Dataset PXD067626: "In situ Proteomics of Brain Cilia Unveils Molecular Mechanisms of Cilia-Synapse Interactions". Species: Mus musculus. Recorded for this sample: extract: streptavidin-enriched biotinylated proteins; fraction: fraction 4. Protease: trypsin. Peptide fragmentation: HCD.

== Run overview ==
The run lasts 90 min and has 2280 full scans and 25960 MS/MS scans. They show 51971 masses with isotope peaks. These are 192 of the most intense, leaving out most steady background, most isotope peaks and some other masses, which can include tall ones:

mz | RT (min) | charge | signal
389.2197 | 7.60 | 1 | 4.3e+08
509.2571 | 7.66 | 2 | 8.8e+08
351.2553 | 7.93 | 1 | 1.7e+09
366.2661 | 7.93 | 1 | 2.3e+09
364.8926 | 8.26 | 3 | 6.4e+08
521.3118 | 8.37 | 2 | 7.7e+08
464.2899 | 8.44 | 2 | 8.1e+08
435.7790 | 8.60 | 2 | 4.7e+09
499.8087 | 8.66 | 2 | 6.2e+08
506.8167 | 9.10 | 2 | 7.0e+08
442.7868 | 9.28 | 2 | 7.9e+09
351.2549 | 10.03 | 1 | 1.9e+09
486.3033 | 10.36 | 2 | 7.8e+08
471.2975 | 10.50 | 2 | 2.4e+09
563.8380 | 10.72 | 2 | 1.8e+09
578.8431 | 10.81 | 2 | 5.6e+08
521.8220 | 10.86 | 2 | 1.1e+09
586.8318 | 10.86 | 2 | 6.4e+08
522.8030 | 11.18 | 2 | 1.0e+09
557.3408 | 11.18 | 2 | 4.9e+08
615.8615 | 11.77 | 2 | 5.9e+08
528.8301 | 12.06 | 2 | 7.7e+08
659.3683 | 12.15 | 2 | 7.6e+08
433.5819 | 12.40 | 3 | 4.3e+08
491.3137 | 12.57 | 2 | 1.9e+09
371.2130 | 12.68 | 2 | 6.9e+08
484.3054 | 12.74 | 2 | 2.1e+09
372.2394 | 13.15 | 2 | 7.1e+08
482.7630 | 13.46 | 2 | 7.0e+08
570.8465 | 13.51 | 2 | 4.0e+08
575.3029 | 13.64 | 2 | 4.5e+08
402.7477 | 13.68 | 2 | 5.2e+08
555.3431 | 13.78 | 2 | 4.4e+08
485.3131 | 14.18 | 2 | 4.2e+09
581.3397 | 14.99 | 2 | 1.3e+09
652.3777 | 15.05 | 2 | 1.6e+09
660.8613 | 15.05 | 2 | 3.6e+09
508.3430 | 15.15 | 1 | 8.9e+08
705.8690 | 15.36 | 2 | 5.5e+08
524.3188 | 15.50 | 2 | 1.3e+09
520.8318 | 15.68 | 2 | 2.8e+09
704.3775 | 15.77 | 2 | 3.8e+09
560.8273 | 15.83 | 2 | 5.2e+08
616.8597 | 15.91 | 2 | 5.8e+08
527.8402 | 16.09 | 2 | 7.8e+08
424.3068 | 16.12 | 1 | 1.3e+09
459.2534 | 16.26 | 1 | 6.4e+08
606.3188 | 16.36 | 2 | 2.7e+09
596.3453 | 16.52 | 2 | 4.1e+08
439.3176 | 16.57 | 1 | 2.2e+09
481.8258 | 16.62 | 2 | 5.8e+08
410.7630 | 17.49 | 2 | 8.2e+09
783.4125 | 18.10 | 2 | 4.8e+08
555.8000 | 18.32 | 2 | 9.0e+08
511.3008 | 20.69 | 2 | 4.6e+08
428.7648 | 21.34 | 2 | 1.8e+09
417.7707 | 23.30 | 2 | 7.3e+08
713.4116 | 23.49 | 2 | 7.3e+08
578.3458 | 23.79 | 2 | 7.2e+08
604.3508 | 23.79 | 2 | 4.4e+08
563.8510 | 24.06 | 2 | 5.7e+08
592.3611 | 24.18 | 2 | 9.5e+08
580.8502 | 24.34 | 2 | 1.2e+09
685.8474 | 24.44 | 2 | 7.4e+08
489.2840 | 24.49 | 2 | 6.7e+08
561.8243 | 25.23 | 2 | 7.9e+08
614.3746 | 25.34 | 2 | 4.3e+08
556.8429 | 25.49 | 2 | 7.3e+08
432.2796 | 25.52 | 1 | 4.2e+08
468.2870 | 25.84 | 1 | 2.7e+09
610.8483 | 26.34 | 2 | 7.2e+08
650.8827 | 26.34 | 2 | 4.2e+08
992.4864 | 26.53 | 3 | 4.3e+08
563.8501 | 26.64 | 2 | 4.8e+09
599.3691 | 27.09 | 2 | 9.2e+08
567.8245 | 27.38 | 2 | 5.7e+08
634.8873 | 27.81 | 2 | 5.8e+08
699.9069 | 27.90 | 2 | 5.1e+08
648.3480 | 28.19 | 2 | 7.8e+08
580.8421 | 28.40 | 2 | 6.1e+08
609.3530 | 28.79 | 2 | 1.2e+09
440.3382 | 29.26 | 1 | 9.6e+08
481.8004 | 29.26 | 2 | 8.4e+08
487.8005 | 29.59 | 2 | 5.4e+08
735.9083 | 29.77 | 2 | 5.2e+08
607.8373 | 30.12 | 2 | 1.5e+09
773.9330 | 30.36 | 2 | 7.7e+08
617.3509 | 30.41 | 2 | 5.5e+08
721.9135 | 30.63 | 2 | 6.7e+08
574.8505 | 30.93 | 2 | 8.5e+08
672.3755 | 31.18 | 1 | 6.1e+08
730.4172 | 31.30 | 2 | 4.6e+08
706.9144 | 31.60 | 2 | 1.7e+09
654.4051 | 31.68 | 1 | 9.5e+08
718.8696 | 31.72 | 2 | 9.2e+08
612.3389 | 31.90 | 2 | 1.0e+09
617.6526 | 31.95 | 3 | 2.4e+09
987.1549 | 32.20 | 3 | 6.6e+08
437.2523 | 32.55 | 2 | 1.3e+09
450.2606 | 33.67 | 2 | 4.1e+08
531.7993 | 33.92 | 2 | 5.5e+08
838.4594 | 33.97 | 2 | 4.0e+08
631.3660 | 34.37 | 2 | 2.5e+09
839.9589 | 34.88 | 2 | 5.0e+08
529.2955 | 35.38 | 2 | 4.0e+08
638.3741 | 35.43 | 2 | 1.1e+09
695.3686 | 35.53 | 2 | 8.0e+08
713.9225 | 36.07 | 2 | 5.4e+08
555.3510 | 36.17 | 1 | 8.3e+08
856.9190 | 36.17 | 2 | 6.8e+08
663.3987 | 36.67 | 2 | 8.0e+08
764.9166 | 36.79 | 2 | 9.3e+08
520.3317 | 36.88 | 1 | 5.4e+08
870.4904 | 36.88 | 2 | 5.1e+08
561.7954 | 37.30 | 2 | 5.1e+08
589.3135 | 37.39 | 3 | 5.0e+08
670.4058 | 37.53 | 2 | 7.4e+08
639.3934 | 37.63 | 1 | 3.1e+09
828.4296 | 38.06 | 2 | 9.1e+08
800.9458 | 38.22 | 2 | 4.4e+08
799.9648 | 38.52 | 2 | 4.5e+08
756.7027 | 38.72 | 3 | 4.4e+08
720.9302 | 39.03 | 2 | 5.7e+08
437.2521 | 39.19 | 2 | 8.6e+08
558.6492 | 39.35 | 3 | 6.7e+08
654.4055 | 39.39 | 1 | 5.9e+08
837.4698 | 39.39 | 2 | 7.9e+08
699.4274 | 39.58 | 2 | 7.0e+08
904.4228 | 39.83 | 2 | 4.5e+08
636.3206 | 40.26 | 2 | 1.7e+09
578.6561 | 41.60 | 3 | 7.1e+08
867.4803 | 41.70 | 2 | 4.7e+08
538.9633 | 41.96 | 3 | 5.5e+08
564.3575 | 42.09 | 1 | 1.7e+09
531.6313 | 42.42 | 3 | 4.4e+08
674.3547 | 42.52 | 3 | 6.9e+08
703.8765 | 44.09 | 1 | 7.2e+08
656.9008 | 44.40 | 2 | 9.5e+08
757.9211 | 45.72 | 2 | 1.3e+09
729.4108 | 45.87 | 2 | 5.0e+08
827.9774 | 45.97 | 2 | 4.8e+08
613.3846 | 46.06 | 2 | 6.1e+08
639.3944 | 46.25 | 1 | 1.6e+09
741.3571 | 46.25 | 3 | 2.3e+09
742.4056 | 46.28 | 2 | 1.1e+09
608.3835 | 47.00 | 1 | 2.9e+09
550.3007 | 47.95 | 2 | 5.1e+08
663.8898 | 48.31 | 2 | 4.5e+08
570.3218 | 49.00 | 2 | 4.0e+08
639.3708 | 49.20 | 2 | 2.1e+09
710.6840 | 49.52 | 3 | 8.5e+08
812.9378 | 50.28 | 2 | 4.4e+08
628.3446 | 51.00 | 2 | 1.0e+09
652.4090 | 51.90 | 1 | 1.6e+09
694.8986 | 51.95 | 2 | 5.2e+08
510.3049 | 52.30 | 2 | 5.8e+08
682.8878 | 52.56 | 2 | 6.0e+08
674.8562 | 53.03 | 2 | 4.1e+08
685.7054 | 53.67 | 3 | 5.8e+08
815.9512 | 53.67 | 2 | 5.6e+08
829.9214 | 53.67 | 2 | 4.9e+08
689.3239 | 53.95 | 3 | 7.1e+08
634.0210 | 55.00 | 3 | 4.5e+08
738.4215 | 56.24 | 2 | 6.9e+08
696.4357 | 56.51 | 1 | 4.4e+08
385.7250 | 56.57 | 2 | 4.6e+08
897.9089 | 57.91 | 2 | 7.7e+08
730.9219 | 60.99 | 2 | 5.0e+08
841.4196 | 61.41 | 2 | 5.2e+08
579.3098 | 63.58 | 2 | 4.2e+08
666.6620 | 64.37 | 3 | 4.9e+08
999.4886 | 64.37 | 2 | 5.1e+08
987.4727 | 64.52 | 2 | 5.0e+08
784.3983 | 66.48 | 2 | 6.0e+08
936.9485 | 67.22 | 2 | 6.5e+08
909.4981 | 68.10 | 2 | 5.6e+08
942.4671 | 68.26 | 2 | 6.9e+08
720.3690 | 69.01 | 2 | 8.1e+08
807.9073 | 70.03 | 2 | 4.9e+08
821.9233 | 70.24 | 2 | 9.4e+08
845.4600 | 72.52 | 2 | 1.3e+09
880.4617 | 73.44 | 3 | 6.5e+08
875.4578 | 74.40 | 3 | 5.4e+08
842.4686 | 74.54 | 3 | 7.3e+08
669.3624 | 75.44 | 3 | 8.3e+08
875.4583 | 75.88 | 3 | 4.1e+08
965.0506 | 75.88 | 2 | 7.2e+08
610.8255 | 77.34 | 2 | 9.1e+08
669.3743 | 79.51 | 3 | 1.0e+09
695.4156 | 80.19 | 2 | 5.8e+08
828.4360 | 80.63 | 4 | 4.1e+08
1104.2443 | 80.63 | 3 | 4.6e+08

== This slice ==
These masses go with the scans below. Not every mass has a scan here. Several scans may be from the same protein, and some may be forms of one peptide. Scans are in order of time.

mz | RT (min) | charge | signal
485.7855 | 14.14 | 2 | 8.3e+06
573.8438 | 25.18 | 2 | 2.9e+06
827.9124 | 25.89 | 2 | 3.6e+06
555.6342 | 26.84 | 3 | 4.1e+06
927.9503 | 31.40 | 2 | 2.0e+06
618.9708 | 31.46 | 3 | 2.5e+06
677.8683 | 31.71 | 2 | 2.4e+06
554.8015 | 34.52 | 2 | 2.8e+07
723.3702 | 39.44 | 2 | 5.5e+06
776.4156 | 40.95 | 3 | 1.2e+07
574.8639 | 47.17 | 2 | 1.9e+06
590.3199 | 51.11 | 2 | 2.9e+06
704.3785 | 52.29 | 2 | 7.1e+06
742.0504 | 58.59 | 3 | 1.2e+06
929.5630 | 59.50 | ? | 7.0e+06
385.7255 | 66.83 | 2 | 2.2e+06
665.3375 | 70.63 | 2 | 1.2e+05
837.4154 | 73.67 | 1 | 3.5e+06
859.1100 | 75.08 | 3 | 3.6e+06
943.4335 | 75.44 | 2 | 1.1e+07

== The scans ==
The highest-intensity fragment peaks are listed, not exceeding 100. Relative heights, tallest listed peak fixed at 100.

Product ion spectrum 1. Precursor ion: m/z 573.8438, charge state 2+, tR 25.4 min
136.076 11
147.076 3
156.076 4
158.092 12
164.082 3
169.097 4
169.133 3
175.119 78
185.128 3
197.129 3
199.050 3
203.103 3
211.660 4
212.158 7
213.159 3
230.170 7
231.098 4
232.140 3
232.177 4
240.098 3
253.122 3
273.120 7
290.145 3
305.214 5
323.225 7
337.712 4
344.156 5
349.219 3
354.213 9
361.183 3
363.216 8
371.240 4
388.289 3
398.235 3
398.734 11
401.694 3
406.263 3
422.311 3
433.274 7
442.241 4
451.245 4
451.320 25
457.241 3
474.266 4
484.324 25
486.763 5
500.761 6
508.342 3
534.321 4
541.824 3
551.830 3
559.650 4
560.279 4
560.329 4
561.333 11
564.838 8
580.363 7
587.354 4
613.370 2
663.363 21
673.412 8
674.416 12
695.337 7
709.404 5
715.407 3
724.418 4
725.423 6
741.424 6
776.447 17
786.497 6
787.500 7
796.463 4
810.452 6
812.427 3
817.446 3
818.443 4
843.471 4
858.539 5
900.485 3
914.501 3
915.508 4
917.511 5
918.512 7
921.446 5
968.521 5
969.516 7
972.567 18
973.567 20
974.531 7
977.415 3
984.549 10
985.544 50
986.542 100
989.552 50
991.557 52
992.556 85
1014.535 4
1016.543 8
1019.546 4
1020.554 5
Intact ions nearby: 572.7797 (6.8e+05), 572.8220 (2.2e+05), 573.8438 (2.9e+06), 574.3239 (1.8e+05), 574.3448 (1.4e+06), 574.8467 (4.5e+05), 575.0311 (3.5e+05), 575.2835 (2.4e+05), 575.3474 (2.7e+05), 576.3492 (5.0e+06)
Best match: (tmtpro)-TQELPVR
Confidence: 0.90
Assignments:
mz,ion
175.119,y1
371.240,y3
484.324,y4
613.370,y5
741.424,y6
406.263,b1
534.321,b2
663.363,b3
776.447,b4
972.567,b6
158.092,y1-17
354.213,y3-17
564.838,prec-18^2
305.214,whole tag
973.567,b6 iso1

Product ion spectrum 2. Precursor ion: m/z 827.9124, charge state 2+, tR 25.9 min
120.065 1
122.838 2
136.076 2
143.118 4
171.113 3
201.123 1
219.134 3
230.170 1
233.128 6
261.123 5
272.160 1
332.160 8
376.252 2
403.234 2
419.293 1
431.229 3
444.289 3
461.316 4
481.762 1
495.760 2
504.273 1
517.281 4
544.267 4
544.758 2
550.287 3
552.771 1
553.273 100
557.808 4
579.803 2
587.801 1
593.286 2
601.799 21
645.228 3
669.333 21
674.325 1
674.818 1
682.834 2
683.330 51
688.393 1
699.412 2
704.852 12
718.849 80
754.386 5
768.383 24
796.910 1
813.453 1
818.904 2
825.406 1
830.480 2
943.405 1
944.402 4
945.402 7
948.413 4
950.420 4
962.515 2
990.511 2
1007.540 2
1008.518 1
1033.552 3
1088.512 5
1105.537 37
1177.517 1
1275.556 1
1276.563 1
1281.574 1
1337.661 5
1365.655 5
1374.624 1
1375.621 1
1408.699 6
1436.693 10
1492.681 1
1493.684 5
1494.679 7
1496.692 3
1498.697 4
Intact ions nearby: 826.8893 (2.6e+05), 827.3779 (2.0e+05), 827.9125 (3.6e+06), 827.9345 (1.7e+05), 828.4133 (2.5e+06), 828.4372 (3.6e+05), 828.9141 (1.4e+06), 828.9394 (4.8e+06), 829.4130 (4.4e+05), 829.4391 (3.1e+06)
Best match: (tmtpro)-RPSANC(cam)DPYAVT
Confidence: 0.99
Assignments:
mz,ion
120.065,y1
219.134,y2
550.287,y5
461.316,b1
830.480,b5
990.511,b6
495.760,b6^2
1105.537,b7
553.273,b7^2
601.799,b8^2
1365.655,b9
683.330,b9^2
1436.693,b10
718.849,b10^2
768.383,b11^2
201.123,y2-18
272.160,y3-18
699.412,b4-17
813.453,b5-17
1088.512,b7-17
544.267,b7-18^2
544.758,b7-17^2
593.286,b8-17^2
674.325,b9-18^2
674.818,b9-17^2
962.515,a6
1337.661,a9
1408.699,a10
818.904,prec-18^2
143.118,int. AV-28
171.113,int. AV
233.128,int. PY-28
261.123,int. PY
332.160,int. PYA
431.229,int. PYAV
645.228,int. PSANC(cam)D
136.076,immonium Y

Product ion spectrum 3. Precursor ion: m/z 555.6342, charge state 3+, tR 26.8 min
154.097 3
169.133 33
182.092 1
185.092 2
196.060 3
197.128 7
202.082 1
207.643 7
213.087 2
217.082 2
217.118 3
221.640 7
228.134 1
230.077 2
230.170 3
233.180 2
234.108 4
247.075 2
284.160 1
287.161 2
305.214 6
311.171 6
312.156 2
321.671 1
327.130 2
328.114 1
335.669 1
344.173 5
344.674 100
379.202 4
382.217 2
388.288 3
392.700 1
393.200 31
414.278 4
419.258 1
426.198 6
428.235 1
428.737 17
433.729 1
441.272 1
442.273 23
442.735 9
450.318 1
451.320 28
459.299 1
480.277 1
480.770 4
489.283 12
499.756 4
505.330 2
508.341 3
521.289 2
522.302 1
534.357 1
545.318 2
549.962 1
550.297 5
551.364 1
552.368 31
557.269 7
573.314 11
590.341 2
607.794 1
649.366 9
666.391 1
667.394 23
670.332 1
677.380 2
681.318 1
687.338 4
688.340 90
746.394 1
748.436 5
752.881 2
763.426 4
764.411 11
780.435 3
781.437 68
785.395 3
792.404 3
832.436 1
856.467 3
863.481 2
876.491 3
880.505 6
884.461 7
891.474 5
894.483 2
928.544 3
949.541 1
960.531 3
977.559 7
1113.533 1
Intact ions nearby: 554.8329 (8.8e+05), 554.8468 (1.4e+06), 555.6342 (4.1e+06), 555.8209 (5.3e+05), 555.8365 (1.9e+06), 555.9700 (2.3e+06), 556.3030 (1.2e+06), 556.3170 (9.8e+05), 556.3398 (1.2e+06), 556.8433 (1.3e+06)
Best match: (tmtpro)-HMDPVNDTK(tmtpro)
Confidence: 0.99
Assignments:
mz,ion
451.320,y1
552.368,y2
667.394,y3
781.437,y4
880.505,y5
977.559,y6
489.283,y6^2
442.273,b1
221.640,b1^2
573.314,b2
287.161,b2^2
688.340,b3
344.674,b3^2
785.395,b4
393.200,b4^2
884.461,b5
442.735,b5^2
499.756,b6^2
1113.533,b7
557.269,b7^2
607.794,b8^2
534.357,y2-18
763.426,y4-18
764.411,y4-17
382.217,y4-18^2
863.481,y5-17
960.531,y6-17
480.277,y6-18^2
480.770,y6-17^2
670.332,b3-18
335.669,b3-18^2
433.729,b5-18^2
414.278,a1
545.318,a2
856.467,a5
549.962,prec-17^3
169.133,int. PV-28
185.092,int. DP-28
197.128,int. PV
202.082,int. ND-28
213.087,int. DP
217.082,int. DT
230.077,int. ND
247.075,int. MD
311.171,int. PVN
312.156,int. DPV
426.198,int. DPVN
305.214,whole tag

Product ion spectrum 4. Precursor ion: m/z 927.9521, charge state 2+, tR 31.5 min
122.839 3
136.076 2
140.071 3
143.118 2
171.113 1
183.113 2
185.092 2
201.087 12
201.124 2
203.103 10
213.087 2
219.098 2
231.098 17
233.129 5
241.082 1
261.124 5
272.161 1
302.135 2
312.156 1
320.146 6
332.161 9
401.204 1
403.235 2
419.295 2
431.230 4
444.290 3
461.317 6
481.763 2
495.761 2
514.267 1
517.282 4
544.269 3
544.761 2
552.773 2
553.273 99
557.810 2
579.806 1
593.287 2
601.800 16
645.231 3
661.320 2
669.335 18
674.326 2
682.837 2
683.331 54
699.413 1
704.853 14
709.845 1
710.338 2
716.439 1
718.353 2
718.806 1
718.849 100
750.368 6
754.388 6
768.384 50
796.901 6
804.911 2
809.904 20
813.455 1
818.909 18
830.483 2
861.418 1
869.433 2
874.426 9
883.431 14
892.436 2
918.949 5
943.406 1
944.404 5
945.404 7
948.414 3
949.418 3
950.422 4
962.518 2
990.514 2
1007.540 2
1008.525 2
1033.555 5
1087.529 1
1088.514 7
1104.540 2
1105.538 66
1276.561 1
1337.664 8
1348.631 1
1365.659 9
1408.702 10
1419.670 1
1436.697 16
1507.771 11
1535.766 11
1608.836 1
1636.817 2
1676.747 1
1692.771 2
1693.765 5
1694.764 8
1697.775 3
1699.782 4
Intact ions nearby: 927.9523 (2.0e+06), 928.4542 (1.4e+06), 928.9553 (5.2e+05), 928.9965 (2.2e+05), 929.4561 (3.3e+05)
Compared with scan 2, this peptide measures about 200.08 Da heavier. The peaks in common include scan 2's b7, b7^2, b8^2, b9, b9^2, b10, b10^2 and b11^2. Moved by the same mass: that scan's y1 to 320.146 (y3 here), y5 to 750.368 (y7 here).
Best match: (tmtpro)-RPSANC(cam)DPYAVTEA
Confidence: 0.99
Assignments:
mz,ion
219.098,y2
320.146,y3
750.368,y7
461.317,b1
716.439,b4
830.483,b5
990.514,b6
1105.538,b7
553.273,b7^2
601.800,b8^2
1365.659,b9
683.331,b9^2
1436.697,b10
718.849,b10^2
1535.766,b11
768.384,b11^2
1636.817,b12
818.909,b12^2
883.431,b13^2
201.087,y2-18
302.135,y3-18
401.204,y4-18
699.413,b4-17
813.455,b5-17
1087.529,b7-18
1088.514,b7-17
544.269,b7-18^2
544.761,b7-17^2
593.287,b8-17^2
1348.631,b9-17
674.326,b9-18^2
1419.670,b10-17
709.845,b10-18^2
710.338,b10-17^2
809.904,b12-18^2
874.426,b13-18^2
962.518,a6
1337.664,a9
1408.702,a10
1507.771,a11
918.949,prec-18^2
143.118,int. AV-28
171.113,int. AV
183.113,int. VT-18
185.092,int. PS
201.124,int. VT
203.103,int. TE-28
213.087,int. DP
231.098,int. TE
233.129,int. PY-28
261.124,int. PY
272.161,int. AVT
332.161,int. PYA
431.230,int. PYAV
645.231,int. PSANC(cam)D
661.320,int. PYAVTE
136.076,immonium Y

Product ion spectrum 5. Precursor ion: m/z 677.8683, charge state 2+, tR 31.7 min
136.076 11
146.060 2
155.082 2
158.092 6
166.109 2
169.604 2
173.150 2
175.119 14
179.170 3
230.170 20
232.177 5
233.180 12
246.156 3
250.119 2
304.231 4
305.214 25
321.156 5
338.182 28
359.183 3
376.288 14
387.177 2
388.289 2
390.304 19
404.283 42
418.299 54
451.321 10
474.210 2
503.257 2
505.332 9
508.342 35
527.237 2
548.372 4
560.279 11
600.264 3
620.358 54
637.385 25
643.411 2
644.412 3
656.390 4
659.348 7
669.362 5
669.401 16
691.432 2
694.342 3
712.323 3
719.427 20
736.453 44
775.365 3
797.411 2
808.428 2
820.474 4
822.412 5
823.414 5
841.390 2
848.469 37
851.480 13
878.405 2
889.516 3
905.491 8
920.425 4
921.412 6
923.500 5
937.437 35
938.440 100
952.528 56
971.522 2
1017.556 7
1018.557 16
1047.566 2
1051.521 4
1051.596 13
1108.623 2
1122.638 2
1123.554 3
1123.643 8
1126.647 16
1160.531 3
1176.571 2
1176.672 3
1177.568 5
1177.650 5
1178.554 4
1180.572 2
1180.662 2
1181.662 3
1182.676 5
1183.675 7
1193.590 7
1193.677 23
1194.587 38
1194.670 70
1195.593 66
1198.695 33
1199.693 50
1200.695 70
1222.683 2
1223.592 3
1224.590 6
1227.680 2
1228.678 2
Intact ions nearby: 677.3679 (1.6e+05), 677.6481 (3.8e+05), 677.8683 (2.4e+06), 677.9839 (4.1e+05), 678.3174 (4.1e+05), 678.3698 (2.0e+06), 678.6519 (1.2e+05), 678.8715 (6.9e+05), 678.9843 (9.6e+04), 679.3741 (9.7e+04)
Best match: (tmtpro)-LPGASSAEYR
Confidence: 0.90
Assignments:
mz,ion
175.119,y1
338.182,y2
712.323,y6
937.437,y9
418.299,b1
643.411,b4
1017.556,b8
158.092,y1-17
321.156,y2-17
390.304,a1
136.076,immonium Y
305.214,whole tag

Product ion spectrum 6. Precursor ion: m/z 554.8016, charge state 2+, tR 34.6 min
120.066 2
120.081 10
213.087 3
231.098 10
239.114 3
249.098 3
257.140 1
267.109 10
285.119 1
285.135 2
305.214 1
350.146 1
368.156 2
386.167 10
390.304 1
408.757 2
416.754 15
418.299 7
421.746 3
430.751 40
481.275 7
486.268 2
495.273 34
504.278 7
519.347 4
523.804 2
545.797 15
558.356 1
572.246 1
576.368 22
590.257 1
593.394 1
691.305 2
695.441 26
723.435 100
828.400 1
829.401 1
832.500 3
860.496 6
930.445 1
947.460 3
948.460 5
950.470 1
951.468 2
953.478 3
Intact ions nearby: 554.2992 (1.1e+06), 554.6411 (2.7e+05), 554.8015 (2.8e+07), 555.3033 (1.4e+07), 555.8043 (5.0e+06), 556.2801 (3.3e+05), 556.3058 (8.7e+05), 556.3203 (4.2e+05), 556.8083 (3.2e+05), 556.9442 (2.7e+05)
Best match: (tmtpro)-LTGFHET
Confidence: 0.99
Assignments:
mz,ion
120.066,y1
386.167,y3
590.257,y5
691.305,y6
418.299,b1
519.347,b2
576.368,b3
723.435,b4
860.496,b5
430.751,b5^2
495.273,b6^2
231.098,y2-18
368.156,y3-18
572.246,y5-18
558.356,b3-18
421.746,b5-18^2
486.268,b6-18^2
390.304,a1
695.441,a4
832.500,a5
545.797,prec-18^2
239.114,int. HE-28
249.098,int. HE-18
257.140,int. FH-28
267.109,int. HE
285.135,int. FH
120.081,immonium F
305.214,whole tag

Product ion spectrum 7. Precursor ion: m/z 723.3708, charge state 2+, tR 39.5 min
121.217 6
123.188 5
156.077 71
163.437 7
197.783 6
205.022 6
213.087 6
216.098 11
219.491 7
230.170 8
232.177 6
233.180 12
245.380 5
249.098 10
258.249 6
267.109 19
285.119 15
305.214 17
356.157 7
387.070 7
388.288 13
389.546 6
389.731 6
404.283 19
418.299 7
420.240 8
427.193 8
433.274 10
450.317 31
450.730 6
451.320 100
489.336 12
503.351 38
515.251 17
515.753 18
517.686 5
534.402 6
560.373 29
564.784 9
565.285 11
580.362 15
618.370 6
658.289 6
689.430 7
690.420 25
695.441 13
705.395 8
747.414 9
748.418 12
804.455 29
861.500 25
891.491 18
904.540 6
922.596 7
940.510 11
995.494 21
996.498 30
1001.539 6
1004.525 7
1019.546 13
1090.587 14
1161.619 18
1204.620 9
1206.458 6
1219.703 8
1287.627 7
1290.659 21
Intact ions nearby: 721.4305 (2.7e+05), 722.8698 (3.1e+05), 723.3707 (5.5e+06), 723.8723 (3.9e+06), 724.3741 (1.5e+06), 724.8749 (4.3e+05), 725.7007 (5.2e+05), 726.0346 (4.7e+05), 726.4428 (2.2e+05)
Best match: (tmtpro)-VVWDSQAAEH
Confidence: 0.99
Assignments:
mz,ion
156.077,y1
285.119,y2
356.157,y3
427.193,y4
404.283,b1
503.351,b2
689.430,b3
804.455,b4
891.491,b5
1019.546,b6
1090.587,b7
1161.619,b8
1290.659,b9
267.109,y2-18
1001.539,b6-18
305.214,whole tag

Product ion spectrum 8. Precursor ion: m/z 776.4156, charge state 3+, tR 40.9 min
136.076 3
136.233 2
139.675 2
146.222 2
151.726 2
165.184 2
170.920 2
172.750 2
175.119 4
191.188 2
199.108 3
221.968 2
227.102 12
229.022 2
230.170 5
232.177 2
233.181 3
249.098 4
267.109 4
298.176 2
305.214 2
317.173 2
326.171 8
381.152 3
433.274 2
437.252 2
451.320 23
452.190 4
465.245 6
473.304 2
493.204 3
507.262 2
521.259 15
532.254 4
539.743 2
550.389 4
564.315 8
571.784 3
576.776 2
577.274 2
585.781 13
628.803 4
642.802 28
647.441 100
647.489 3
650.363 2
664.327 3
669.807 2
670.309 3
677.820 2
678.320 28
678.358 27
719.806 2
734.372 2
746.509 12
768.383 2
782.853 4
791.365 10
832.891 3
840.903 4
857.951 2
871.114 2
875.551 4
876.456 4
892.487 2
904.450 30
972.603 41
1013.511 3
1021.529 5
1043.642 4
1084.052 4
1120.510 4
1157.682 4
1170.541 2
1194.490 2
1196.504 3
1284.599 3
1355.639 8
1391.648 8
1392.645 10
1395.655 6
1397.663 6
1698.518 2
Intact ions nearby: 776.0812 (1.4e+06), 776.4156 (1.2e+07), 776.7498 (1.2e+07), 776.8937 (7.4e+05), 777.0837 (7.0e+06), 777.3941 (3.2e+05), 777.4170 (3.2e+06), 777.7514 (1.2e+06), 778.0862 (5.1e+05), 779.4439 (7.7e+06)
Best match: (tmtpro)-C(cam)VNPEHENAPEVPVK(tmtpro)
Confidence: 0.99
Assignments:
mz,ion
451.320,y1
550.389,y2
647.441,y3
746.509,y4
875.551,y5
972.603,y6
1043.642,y7
1157.682,y8
465.245,b1
564.315,b2
678.358,b3
904.450,b5
521.259,b6^2
585.781,b7^2
1284.599,b8
642.802,b8^2
1355.639,b9
678.320,b9^2
791.365,b11^2
840.903,b12^2
576.776,b7-18^2
669.807,b9-17^2
782.853,b11-17^2
437.252,a1
650.363,a3
876.456,a5
199.108,int. PE-28
227.102,int. PE
249.098,int. EH-18
267.109,int. EH
326.171,int. PEV
381.152,int. HEN
452.190,int. HENA
493.204,int. PEHE
305.214,whole tag
577.274,b7-18^2 iso1
670.309,b9-17^2 iso1

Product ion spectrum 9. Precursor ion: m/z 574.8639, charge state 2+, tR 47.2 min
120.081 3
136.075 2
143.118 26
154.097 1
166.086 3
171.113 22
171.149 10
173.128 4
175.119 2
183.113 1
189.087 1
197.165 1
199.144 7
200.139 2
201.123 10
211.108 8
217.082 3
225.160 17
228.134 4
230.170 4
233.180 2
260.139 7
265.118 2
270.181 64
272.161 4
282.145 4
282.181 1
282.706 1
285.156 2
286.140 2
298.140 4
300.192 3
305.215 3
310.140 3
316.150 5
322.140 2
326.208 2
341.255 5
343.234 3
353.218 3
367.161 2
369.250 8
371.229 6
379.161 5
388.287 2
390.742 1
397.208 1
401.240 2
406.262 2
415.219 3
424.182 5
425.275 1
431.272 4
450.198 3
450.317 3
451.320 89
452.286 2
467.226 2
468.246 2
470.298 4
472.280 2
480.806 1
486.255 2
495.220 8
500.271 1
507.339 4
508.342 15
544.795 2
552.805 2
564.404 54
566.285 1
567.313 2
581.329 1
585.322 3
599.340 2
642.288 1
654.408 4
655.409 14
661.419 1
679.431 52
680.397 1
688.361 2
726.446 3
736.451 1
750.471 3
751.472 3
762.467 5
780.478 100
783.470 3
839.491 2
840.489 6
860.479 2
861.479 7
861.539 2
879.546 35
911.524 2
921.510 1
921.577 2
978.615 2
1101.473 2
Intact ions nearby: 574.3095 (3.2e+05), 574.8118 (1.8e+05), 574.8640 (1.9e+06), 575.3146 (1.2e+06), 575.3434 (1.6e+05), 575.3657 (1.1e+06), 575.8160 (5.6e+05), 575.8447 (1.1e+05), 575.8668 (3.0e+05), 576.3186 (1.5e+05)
Best match: GLVVTDIK(tmtpro)
Confidence: 0.99
Assignments:
mz,ion
451.320,y1
564.404,y2
679.431,y3
780.478,y4
390.742,y4^2
879.546,y5
978.615,y6
171.113,b2
270.181,b3
369.250,b4
470.298,b5
585.322,b6
661.419,y3-18
762.467,y4-18
861.539,y5-18
431.272,y5-18^2
480.806,y6-18^2
452.286,b5-18
567.313,b6-18
680.397,b7-18
143.118,a2
341.255,a4
171.149,int. VV-28
173.128,int. VT-28
183.113,int. VT-18
189.087,int. TD-28
199.144,int. VV
201.123,int. VT
217.082,int. TD
282.181,int. VVT-18
298.140,int. VTD-18
300.192,int. VVT
316.150,int. VTD
415.219,int. VVTD
305.215,whole tag

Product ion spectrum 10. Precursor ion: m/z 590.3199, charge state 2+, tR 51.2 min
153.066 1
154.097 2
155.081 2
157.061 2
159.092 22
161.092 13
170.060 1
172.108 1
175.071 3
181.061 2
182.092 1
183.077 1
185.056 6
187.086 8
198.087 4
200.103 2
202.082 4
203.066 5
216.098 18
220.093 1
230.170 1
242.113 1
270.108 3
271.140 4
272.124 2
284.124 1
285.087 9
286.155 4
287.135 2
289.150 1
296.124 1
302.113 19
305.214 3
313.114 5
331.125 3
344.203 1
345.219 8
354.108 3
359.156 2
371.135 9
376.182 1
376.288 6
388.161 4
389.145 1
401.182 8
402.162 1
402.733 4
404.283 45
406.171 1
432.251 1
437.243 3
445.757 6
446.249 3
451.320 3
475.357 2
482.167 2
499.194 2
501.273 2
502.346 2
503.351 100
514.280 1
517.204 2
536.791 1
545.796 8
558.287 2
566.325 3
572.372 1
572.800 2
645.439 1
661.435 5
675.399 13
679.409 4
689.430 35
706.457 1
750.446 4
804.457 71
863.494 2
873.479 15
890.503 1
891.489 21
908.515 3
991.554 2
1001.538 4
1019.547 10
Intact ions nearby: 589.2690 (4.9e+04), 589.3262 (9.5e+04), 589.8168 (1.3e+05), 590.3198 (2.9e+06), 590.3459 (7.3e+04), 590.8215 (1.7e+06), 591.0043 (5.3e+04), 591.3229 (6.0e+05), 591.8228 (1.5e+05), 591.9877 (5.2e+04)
Against scan 7, the neutral mass is about 266.10 Da lighter. The peaks in common include scan 7's b1, b2, b3, b4, b5 and b6. Shifted by that mass: that scan's y4 to 161.092 (y2 here).
Best match: (tmtpro)-VVWDSQAA
Confidence: 0.99
Assignments:
mz,ion
161.092,y2
289.150,y3
376.182,y4
404.283,b1
503.351,b2
689.430,b3
804.457,b4
891.489,b5
1019.547,b6
271.140,y3-18
272.124,y3-17
359.156,y4-17
873.479,b5-18
1001.538,b6-18
376.288,a1
475.357,a2
661.435,a3
863.494,a5
991.554,a6
172.108,int. QA-28
175.071,int. DS-28
185.056,int. DS-18
198.087,int. SQ-18
200.103,int. QA
203.066,int. DS
216.098,int. SQ
286.155,int. VW
287.135,int. SQA
302.113,int. WD
313.114,int. DSQ-18
331.125,int. DSQ
371.135,int. WDS-18
389.145,int. WDS
401.182,int. VWD
402.162,int. DSQA
517.204,int. WDSQ
159.092,immonium W
305.214,whole tag

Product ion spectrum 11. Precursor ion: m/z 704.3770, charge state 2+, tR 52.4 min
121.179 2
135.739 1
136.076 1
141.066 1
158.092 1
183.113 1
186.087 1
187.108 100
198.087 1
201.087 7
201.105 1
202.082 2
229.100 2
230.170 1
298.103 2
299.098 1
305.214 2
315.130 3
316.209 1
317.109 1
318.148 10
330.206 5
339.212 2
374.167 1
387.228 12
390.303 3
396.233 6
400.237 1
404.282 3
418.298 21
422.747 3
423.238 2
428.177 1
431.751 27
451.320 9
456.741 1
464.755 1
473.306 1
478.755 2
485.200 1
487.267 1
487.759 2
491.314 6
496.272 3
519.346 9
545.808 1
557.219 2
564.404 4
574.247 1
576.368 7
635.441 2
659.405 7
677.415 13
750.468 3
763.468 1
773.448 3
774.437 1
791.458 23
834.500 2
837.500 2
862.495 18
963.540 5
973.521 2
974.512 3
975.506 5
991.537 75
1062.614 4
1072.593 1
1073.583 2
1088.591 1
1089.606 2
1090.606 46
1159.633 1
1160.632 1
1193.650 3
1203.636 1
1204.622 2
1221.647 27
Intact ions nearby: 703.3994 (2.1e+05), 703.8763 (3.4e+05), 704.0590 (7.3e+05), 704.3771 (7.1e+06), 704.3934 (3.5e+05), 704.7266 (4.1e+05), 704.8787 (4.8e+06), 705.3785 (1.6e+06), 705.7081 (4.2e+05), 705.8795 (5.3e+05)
Best match: (tmtpro)-ITGTNAEVMPA
Confidence: 0.99
Assignments:
mz,ion
187.108,y2
318.148,y3
418.298,b1
519.346,b2
576.368,b3
677.415,b4
791.458,b5
862.495,b6
991.537,b7
1090.606,b8
1221.647,b9
659.405,b4-18
773.448,b5-18
774.437,b5-17
973.521,b7-18
974.512,b7-17
1072.593,b8-18
1073.583,b8-17
1203.636,b9-18
1204.622,b9-17
390.303,a1
763.468,a5
834.500,a6
963.540,a7
1062.614,a8
1193.650,a9
158.092,int. NA-28
186.087,int. NA
201.087,int. AE
201.105,int. MP-28
229.100,int. MP
315.130,int. NAE
374.167,int. TGTN
305.214,whole tag

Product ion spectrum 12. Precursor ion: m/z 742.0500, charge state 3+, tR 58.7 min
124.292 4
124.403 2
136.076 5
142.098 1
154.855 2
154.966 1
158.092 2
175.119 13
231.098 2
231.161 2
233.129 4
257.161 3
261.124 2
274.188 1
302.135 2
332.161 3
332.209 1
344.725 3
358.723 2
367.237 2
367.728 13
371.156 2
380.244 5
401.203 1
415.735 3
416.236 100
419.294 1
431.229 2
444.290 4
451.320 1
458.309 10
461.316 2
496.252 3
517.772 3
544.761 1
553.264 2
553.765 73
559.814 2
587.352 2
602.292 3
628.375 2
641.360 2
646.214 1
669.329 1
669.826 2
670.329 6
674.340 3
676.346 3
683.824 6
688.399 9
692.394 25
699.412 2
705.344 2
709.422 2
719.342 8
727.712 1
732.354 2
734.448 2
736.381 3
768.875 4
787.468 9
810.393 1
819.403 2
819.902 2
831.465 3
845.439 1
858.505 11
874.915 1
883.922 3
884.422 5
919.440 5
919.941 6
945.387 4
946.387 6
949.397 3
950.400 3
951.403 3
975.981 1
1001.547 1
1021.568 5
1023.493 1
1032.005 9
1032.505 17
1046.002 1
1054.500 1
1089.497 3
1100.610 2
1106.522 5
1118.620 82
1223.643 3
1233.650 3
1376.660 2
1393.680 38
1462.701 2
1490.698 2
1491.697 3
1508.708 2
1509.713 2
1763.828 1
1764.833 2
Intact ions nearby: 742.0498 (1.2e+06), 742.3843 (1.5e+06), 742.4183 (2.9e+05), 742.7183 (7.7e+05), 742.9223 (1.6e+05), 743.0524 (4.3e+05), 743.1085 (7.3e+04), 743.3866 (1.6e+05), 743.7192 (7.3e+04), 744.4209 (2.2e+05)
Best match: (tmtpro)-RPSAN(deam)C(cam)DPYAVTEAIVR
Confidence: 0.99
Assignments:
mz,ion
175.119,y1
274.188,y2
458.309,y4
587.352,y5
688.399,y6
787.468,y7
858.505,y8
1021.568,y9
1118.620,y10
559.814,y10^2
1233.650,y11
1393.680,y12
1508.708,y13
1763.828,y16
461.316,b1
231.161,b1^2
358.723,b4^2
831.465,b5
416.236,b5^2
496.252,b6^2
1106.522,b7
553.765,b7^2
602.292,b8^2
683.824,b9^2
719.342,b10^2
768.875,b11^2
819.403,b12^2
883.922,b13^2
919.440,b14^2
975.981,b15^2
158.092,y1-17
257.161,y2-17
1100.610,y10-18
1376.660,y12-17
1490.698,y13-18
628.375,b3-17
699.412,b4-17
1089.497,b7-17
544.761,b7-18^2
810.393,b12-18^2
874.915,b13-18^2
736.381,prec-17^3
231.098,int. TE
233.129,int. PY-28
261.124,int. PY
302.135,int. TEA
332.161,int. PYA
371.156,int. PSAN(deam)
401.203,int. AVTE
431.229,int. PYAV
646.214,int. PSAN(deam)C(cam)D
136.076,immonium Y
819.902,b12^2 iso1
884.422,b13^2 iso1
919.941,b14^2 iso1
1491.697,y13-18 iso1
1509.713,y13 iso1
1764.833,y16 iso1

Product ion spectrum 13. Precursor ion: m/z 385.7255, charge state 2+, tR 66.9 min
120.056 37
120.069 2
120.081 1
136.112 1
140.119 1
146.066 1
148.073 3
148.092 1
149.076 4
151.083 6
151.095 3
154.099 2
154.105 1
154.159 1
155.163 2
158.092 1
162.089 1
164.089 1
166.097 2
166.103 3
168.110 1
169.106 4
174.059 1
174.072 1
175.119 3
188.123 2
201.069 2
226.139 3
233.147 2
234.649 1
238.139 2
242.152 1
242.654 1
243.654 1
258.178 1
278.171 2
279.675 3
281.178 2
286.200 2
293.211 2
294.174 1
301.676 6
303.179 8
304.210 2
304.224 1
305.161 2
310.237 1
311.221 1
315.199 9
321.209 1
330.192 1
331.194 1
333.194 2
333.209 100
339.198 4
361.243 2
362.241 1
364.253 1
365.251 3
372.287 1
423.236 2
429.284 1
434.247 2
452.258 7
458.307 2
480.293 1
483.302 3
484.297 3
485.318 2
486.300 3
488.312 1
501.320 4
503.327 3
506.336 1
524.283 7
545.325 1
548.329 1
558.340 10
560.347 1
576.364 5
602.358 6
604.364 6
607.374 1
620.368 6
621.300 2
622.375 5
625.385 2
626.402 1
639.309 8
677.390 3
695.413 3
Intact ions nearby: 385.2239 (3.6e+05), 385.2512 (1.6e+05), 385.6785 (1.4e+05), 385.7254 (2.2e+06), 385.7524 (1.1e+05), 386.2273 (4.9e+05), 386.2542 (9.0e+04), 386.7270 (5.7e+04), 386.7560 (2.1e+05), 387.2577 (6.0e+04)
Best match: unknown

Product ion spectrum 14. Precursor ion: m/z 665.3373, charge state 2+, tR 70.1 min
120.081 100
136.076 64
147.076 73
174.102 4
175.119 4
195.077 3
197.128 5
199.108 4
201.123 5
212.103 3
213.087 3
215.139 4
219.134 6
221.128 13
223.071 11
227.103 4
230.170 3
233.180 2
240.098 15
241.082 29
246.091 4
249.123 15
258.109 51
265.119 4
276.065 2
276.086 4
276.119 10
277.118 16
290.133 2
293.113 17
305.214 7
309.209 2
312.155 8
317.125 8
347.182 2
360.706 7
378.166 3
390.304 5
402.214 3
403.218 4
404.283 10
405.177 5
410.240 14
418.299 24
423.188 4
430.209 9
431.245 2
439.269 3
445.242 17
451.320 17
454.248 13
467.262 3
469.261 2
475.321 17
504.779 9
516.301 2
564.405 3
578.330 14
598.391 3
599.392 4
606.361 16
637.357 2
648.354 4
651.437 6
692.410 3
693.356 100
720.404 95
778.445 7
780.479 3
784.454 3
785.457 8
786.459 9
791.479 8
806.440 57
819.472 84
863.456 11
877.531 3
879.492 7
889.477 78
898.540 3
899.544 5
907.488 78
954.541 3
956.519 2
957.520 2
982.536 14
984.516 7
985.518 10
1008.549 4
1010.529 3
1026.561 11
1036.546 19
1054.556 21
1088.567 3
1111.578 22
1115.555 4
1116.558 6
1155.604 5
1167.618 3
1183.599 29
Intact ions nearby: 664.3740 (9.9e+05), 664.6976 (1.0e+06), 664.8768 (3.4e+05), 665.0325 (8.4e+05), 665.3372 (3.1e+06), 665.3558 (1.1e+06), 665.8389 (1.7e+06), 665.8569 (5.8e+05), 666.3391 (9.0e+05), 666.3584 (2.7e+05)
Best match: (tmtpro)-LC(cam)DLTFEQ
Confidence: 0.99
Assignments:
mz,ion
147.076,y1
276.119,y2
423.188,y3
418.299,b1
578.330,b2
693.356,b3
806.440,b4
907.488,b5
1054.556,b6
1183.599,b7
258.109,y2-18
405.177,y3-18
889.477,b5-18
1036.546,b6-18
390.304,a1
778.445,a4
879.492,a5
1026.561,a6
1155.604,a7
197.128,int. LT-18
215.139,int. LT
221.128,int. TF-28
249.123,int. TF
276.065,int. C(cam)D
277.118,int. FE
378.166,int. TFE
120.081,immonium F
305.214,whole tag

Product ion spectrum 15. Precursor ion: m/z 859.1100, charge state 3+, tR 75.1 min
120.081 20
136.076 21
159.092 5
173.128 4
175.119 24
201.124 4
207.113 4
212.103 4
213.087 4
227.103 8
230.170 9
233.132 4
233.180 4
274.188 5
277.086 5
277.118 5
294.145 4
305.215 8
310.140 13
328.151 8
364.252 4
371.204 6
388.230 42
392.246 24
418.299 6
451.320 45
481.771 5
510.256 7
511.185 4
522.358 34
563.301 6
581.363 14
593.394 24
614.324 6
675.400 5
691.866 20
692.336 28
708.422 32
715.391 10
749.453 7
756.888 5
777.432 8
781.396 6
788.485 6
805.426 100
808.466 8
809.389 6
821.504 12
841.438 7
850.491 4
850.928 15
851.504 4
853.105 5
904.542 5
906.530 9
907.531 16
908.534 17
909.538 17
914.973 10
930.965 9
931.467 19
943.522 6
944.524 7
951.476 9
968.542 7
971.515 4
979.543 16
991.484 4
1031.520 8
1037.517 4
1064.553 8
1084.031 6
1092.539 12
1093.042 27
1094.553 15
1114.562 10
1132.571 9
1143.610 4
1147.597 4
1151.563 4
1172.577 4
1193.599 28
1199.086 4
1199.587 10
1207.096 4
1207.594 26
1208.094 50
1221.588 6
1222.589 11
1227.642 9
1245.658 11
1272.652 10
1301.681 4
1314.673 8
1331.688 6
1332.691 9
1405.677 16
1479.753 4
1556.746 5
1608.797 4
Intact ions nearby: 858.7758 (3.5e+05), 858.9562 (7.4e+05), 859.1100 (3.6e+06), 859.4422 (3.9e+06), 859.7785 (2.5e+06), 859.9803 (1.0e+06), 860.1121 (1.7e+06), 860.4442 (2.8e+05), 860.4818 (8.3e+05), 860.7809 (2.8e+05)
Best match: (tmtpro)-SPPELGERPDEIGFIMDNVR
Confidence: 0.99
Assignments:
mz,ion
175.119,y1
274.188,y2
388.230,y3
951.476,y8
1064.553,y9
1193.599,y10
1405.677,y12
781.396,y13^2
930.965,y16^2
1092.539,y19^2
392.246,b1
715.391,b4
691.866,b10^2
841.438,b13^2
914.973,b14^2
971.515,b15^2
1094.553,b17^2
1151.563,b18^2
371.204,y3-17
1084.031,y19-17^2
364.252,a1
853.105,prec-18^3
120.081,immonium F
305.215,whole tag
931.467,y16^2 iso1
1093.042,y19^2 iso1

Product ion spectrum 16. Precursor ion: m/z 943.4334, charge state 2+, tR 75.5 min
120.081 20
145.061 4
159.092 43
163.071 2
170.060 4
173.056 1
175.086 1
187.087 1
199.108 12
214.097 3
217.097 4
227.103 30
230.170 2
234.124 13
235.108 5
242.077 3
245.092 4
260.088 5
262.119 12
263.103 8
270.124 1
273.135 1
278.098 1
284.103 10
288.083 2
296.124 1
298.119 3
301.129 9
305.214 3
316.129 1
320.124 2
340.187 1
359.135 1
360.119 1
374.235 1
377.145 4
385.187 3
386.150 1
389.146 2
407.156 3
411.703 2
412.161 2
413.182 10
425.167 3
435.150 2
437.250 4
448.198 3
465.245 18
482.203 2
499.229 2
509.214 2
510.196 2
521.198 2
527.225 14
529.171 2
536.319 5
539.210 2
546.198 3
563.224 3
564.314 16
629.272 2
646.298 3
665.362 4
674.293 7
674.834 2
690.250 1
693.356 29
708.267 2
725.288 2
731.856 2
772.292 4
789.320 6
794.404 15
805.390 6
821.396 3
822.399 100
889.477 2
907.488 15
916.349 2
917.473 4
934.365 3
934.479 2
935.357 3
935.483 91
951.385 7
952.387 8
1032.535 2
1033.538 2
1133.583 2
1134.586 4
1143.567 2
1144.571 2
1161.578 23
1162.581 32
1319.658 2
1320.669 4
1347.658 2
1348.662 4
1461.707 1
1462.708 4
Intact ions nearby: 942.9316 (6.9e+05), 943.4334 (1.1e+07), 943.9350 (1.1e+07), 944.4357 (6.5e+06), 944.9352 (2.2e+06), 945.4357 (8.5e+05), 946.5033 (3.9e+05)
Best match: (tmtpro)-C(cam)VEELPEWNFDGS
Confidence: 0.99
Assignments:
mz,ion
163.071,y2
278.098,y3
425.167,y4
539.210,y5
725.288,y6
951.385,y8
465.245,b1
564.314,b2
693.356,b3
822.399,b4
935.483,b5
1032.535,b6
1161.578,b7
1347.658,b8
1461.707,b9
145.061,y2-18
260.088,y3-18
407.156,y4-18
521.198,y5-18
708.267,y6-17
934.365,y8-17
917.473,b5-18
1143.567,b7-18
437.250,a1
536.319,a2
665.362,a3
794.404,a4
907.488,a5
1133.583,a7
1319.658,a8
173.056,int. DG
199.108,int. PE-28
227.103,int. PE
234.124,int. NF-28
235.108,int. FD-28
262.119,int. NF
263.103,int. FD
273.135,int. WN-28
298.119,int. EW-18
301.129,int. WN
316.129,int. EW
320.124,int. FDG
340.187,int. ELP
377.145,int. NFD
413.182,int. PEW
448.198,int. WNF
527.225,int. PEWN
563.224,int. WNFD
674.293,int. PEWNF
789.320,int. PEWNFD
120.081,immonium F
159.092,immonium W
305.214,whole tag
952.387,y8 iso1
1144.571,b7-18 iso1
1162.581,b7 iso1

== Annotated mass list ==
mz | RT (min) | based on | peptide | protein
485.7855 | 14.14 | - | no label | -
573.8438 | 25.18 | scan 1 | (tmtpro)-TQELPVR | Arhgap39
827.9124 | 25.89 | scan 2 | (tmtpro)-RPSANC(cam)DPYAVT | Glul
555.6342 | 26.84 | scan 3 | (tmtpro)-HMDPVNDTK(tmtpro) | Arhgap39
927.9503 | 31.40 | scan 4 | (tmtpro)-RPSANC(cam)DPYAVTEA | Glul
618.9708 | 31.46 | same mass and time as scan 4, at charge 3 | (tmtpro)-RPSANC(cam)DPYAVTEA | Glul
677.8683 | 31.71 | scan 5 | (tmtpro)-LPGASSAEYR | Sos1
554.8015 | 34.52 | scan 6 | (tmtpro)-LTGFHET | Glul
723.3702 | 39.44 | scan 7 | (tmtpro)-VVWDSQAAEH | Chid1
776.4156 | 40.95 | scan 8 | (tmtpro)-C(cam)VNPEHENAPEVPVK(tmtpro) | Plxna1
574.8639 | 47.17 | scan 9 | GLVVTDIK(tmtpro) | Chid1
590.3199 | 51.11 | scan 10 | (tmtpro)-VVWDSQAA | Chid1
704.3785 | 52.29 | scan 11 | (tmtpro)-ITGTNAEVMPA | Glul
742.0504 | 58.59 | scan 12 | (tmtpro)-RPSAN(deam)C(cam)DPYAVTEAIVR | Glul
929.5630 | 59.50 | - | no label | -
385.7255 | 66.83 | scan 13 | no label | -
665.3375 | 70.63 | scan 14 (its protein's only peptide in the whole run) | (tmtpro)-LC(cam)DLTFEQ | Gde1 (rests on one peptide)
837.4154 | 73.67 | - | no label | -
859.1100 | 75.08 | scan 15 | (tmtpro)-SPPELGERPDEIGFIMDNVR | Plxna1
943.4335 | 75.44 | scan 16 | (tmtpro)-C(cam)VEELPEWNFDGS | Glul

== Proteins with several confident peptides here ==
- Scans 1 and 3: 2 peptides of Rho GTPase-activating protein 39 (Arhgap39, P59281). These scans cover residues 145-151 and 825-833 of its 1107 residues.
- Scans 2, 4, 6, 11, 12 and 16: 6 peptides of Glutamine synthetase (Glul, P15105). These scans cover residues 53-65, 190-200, 300-306 and 341-357 of its 373 residues.
- Scans 7, 9 and 10: 3 peptides of Chitinase domain-containing protein 1 (Chid1, Q922Q9). These scans cover residues 49-56 and 332-341 of its 393 residues.
- Scans 8 and 15: 2 peptides of Plexin-A1 (Plxna1, P70206). These scans cover residues 1113-1132 and 1505-1519 of its 1894 residues.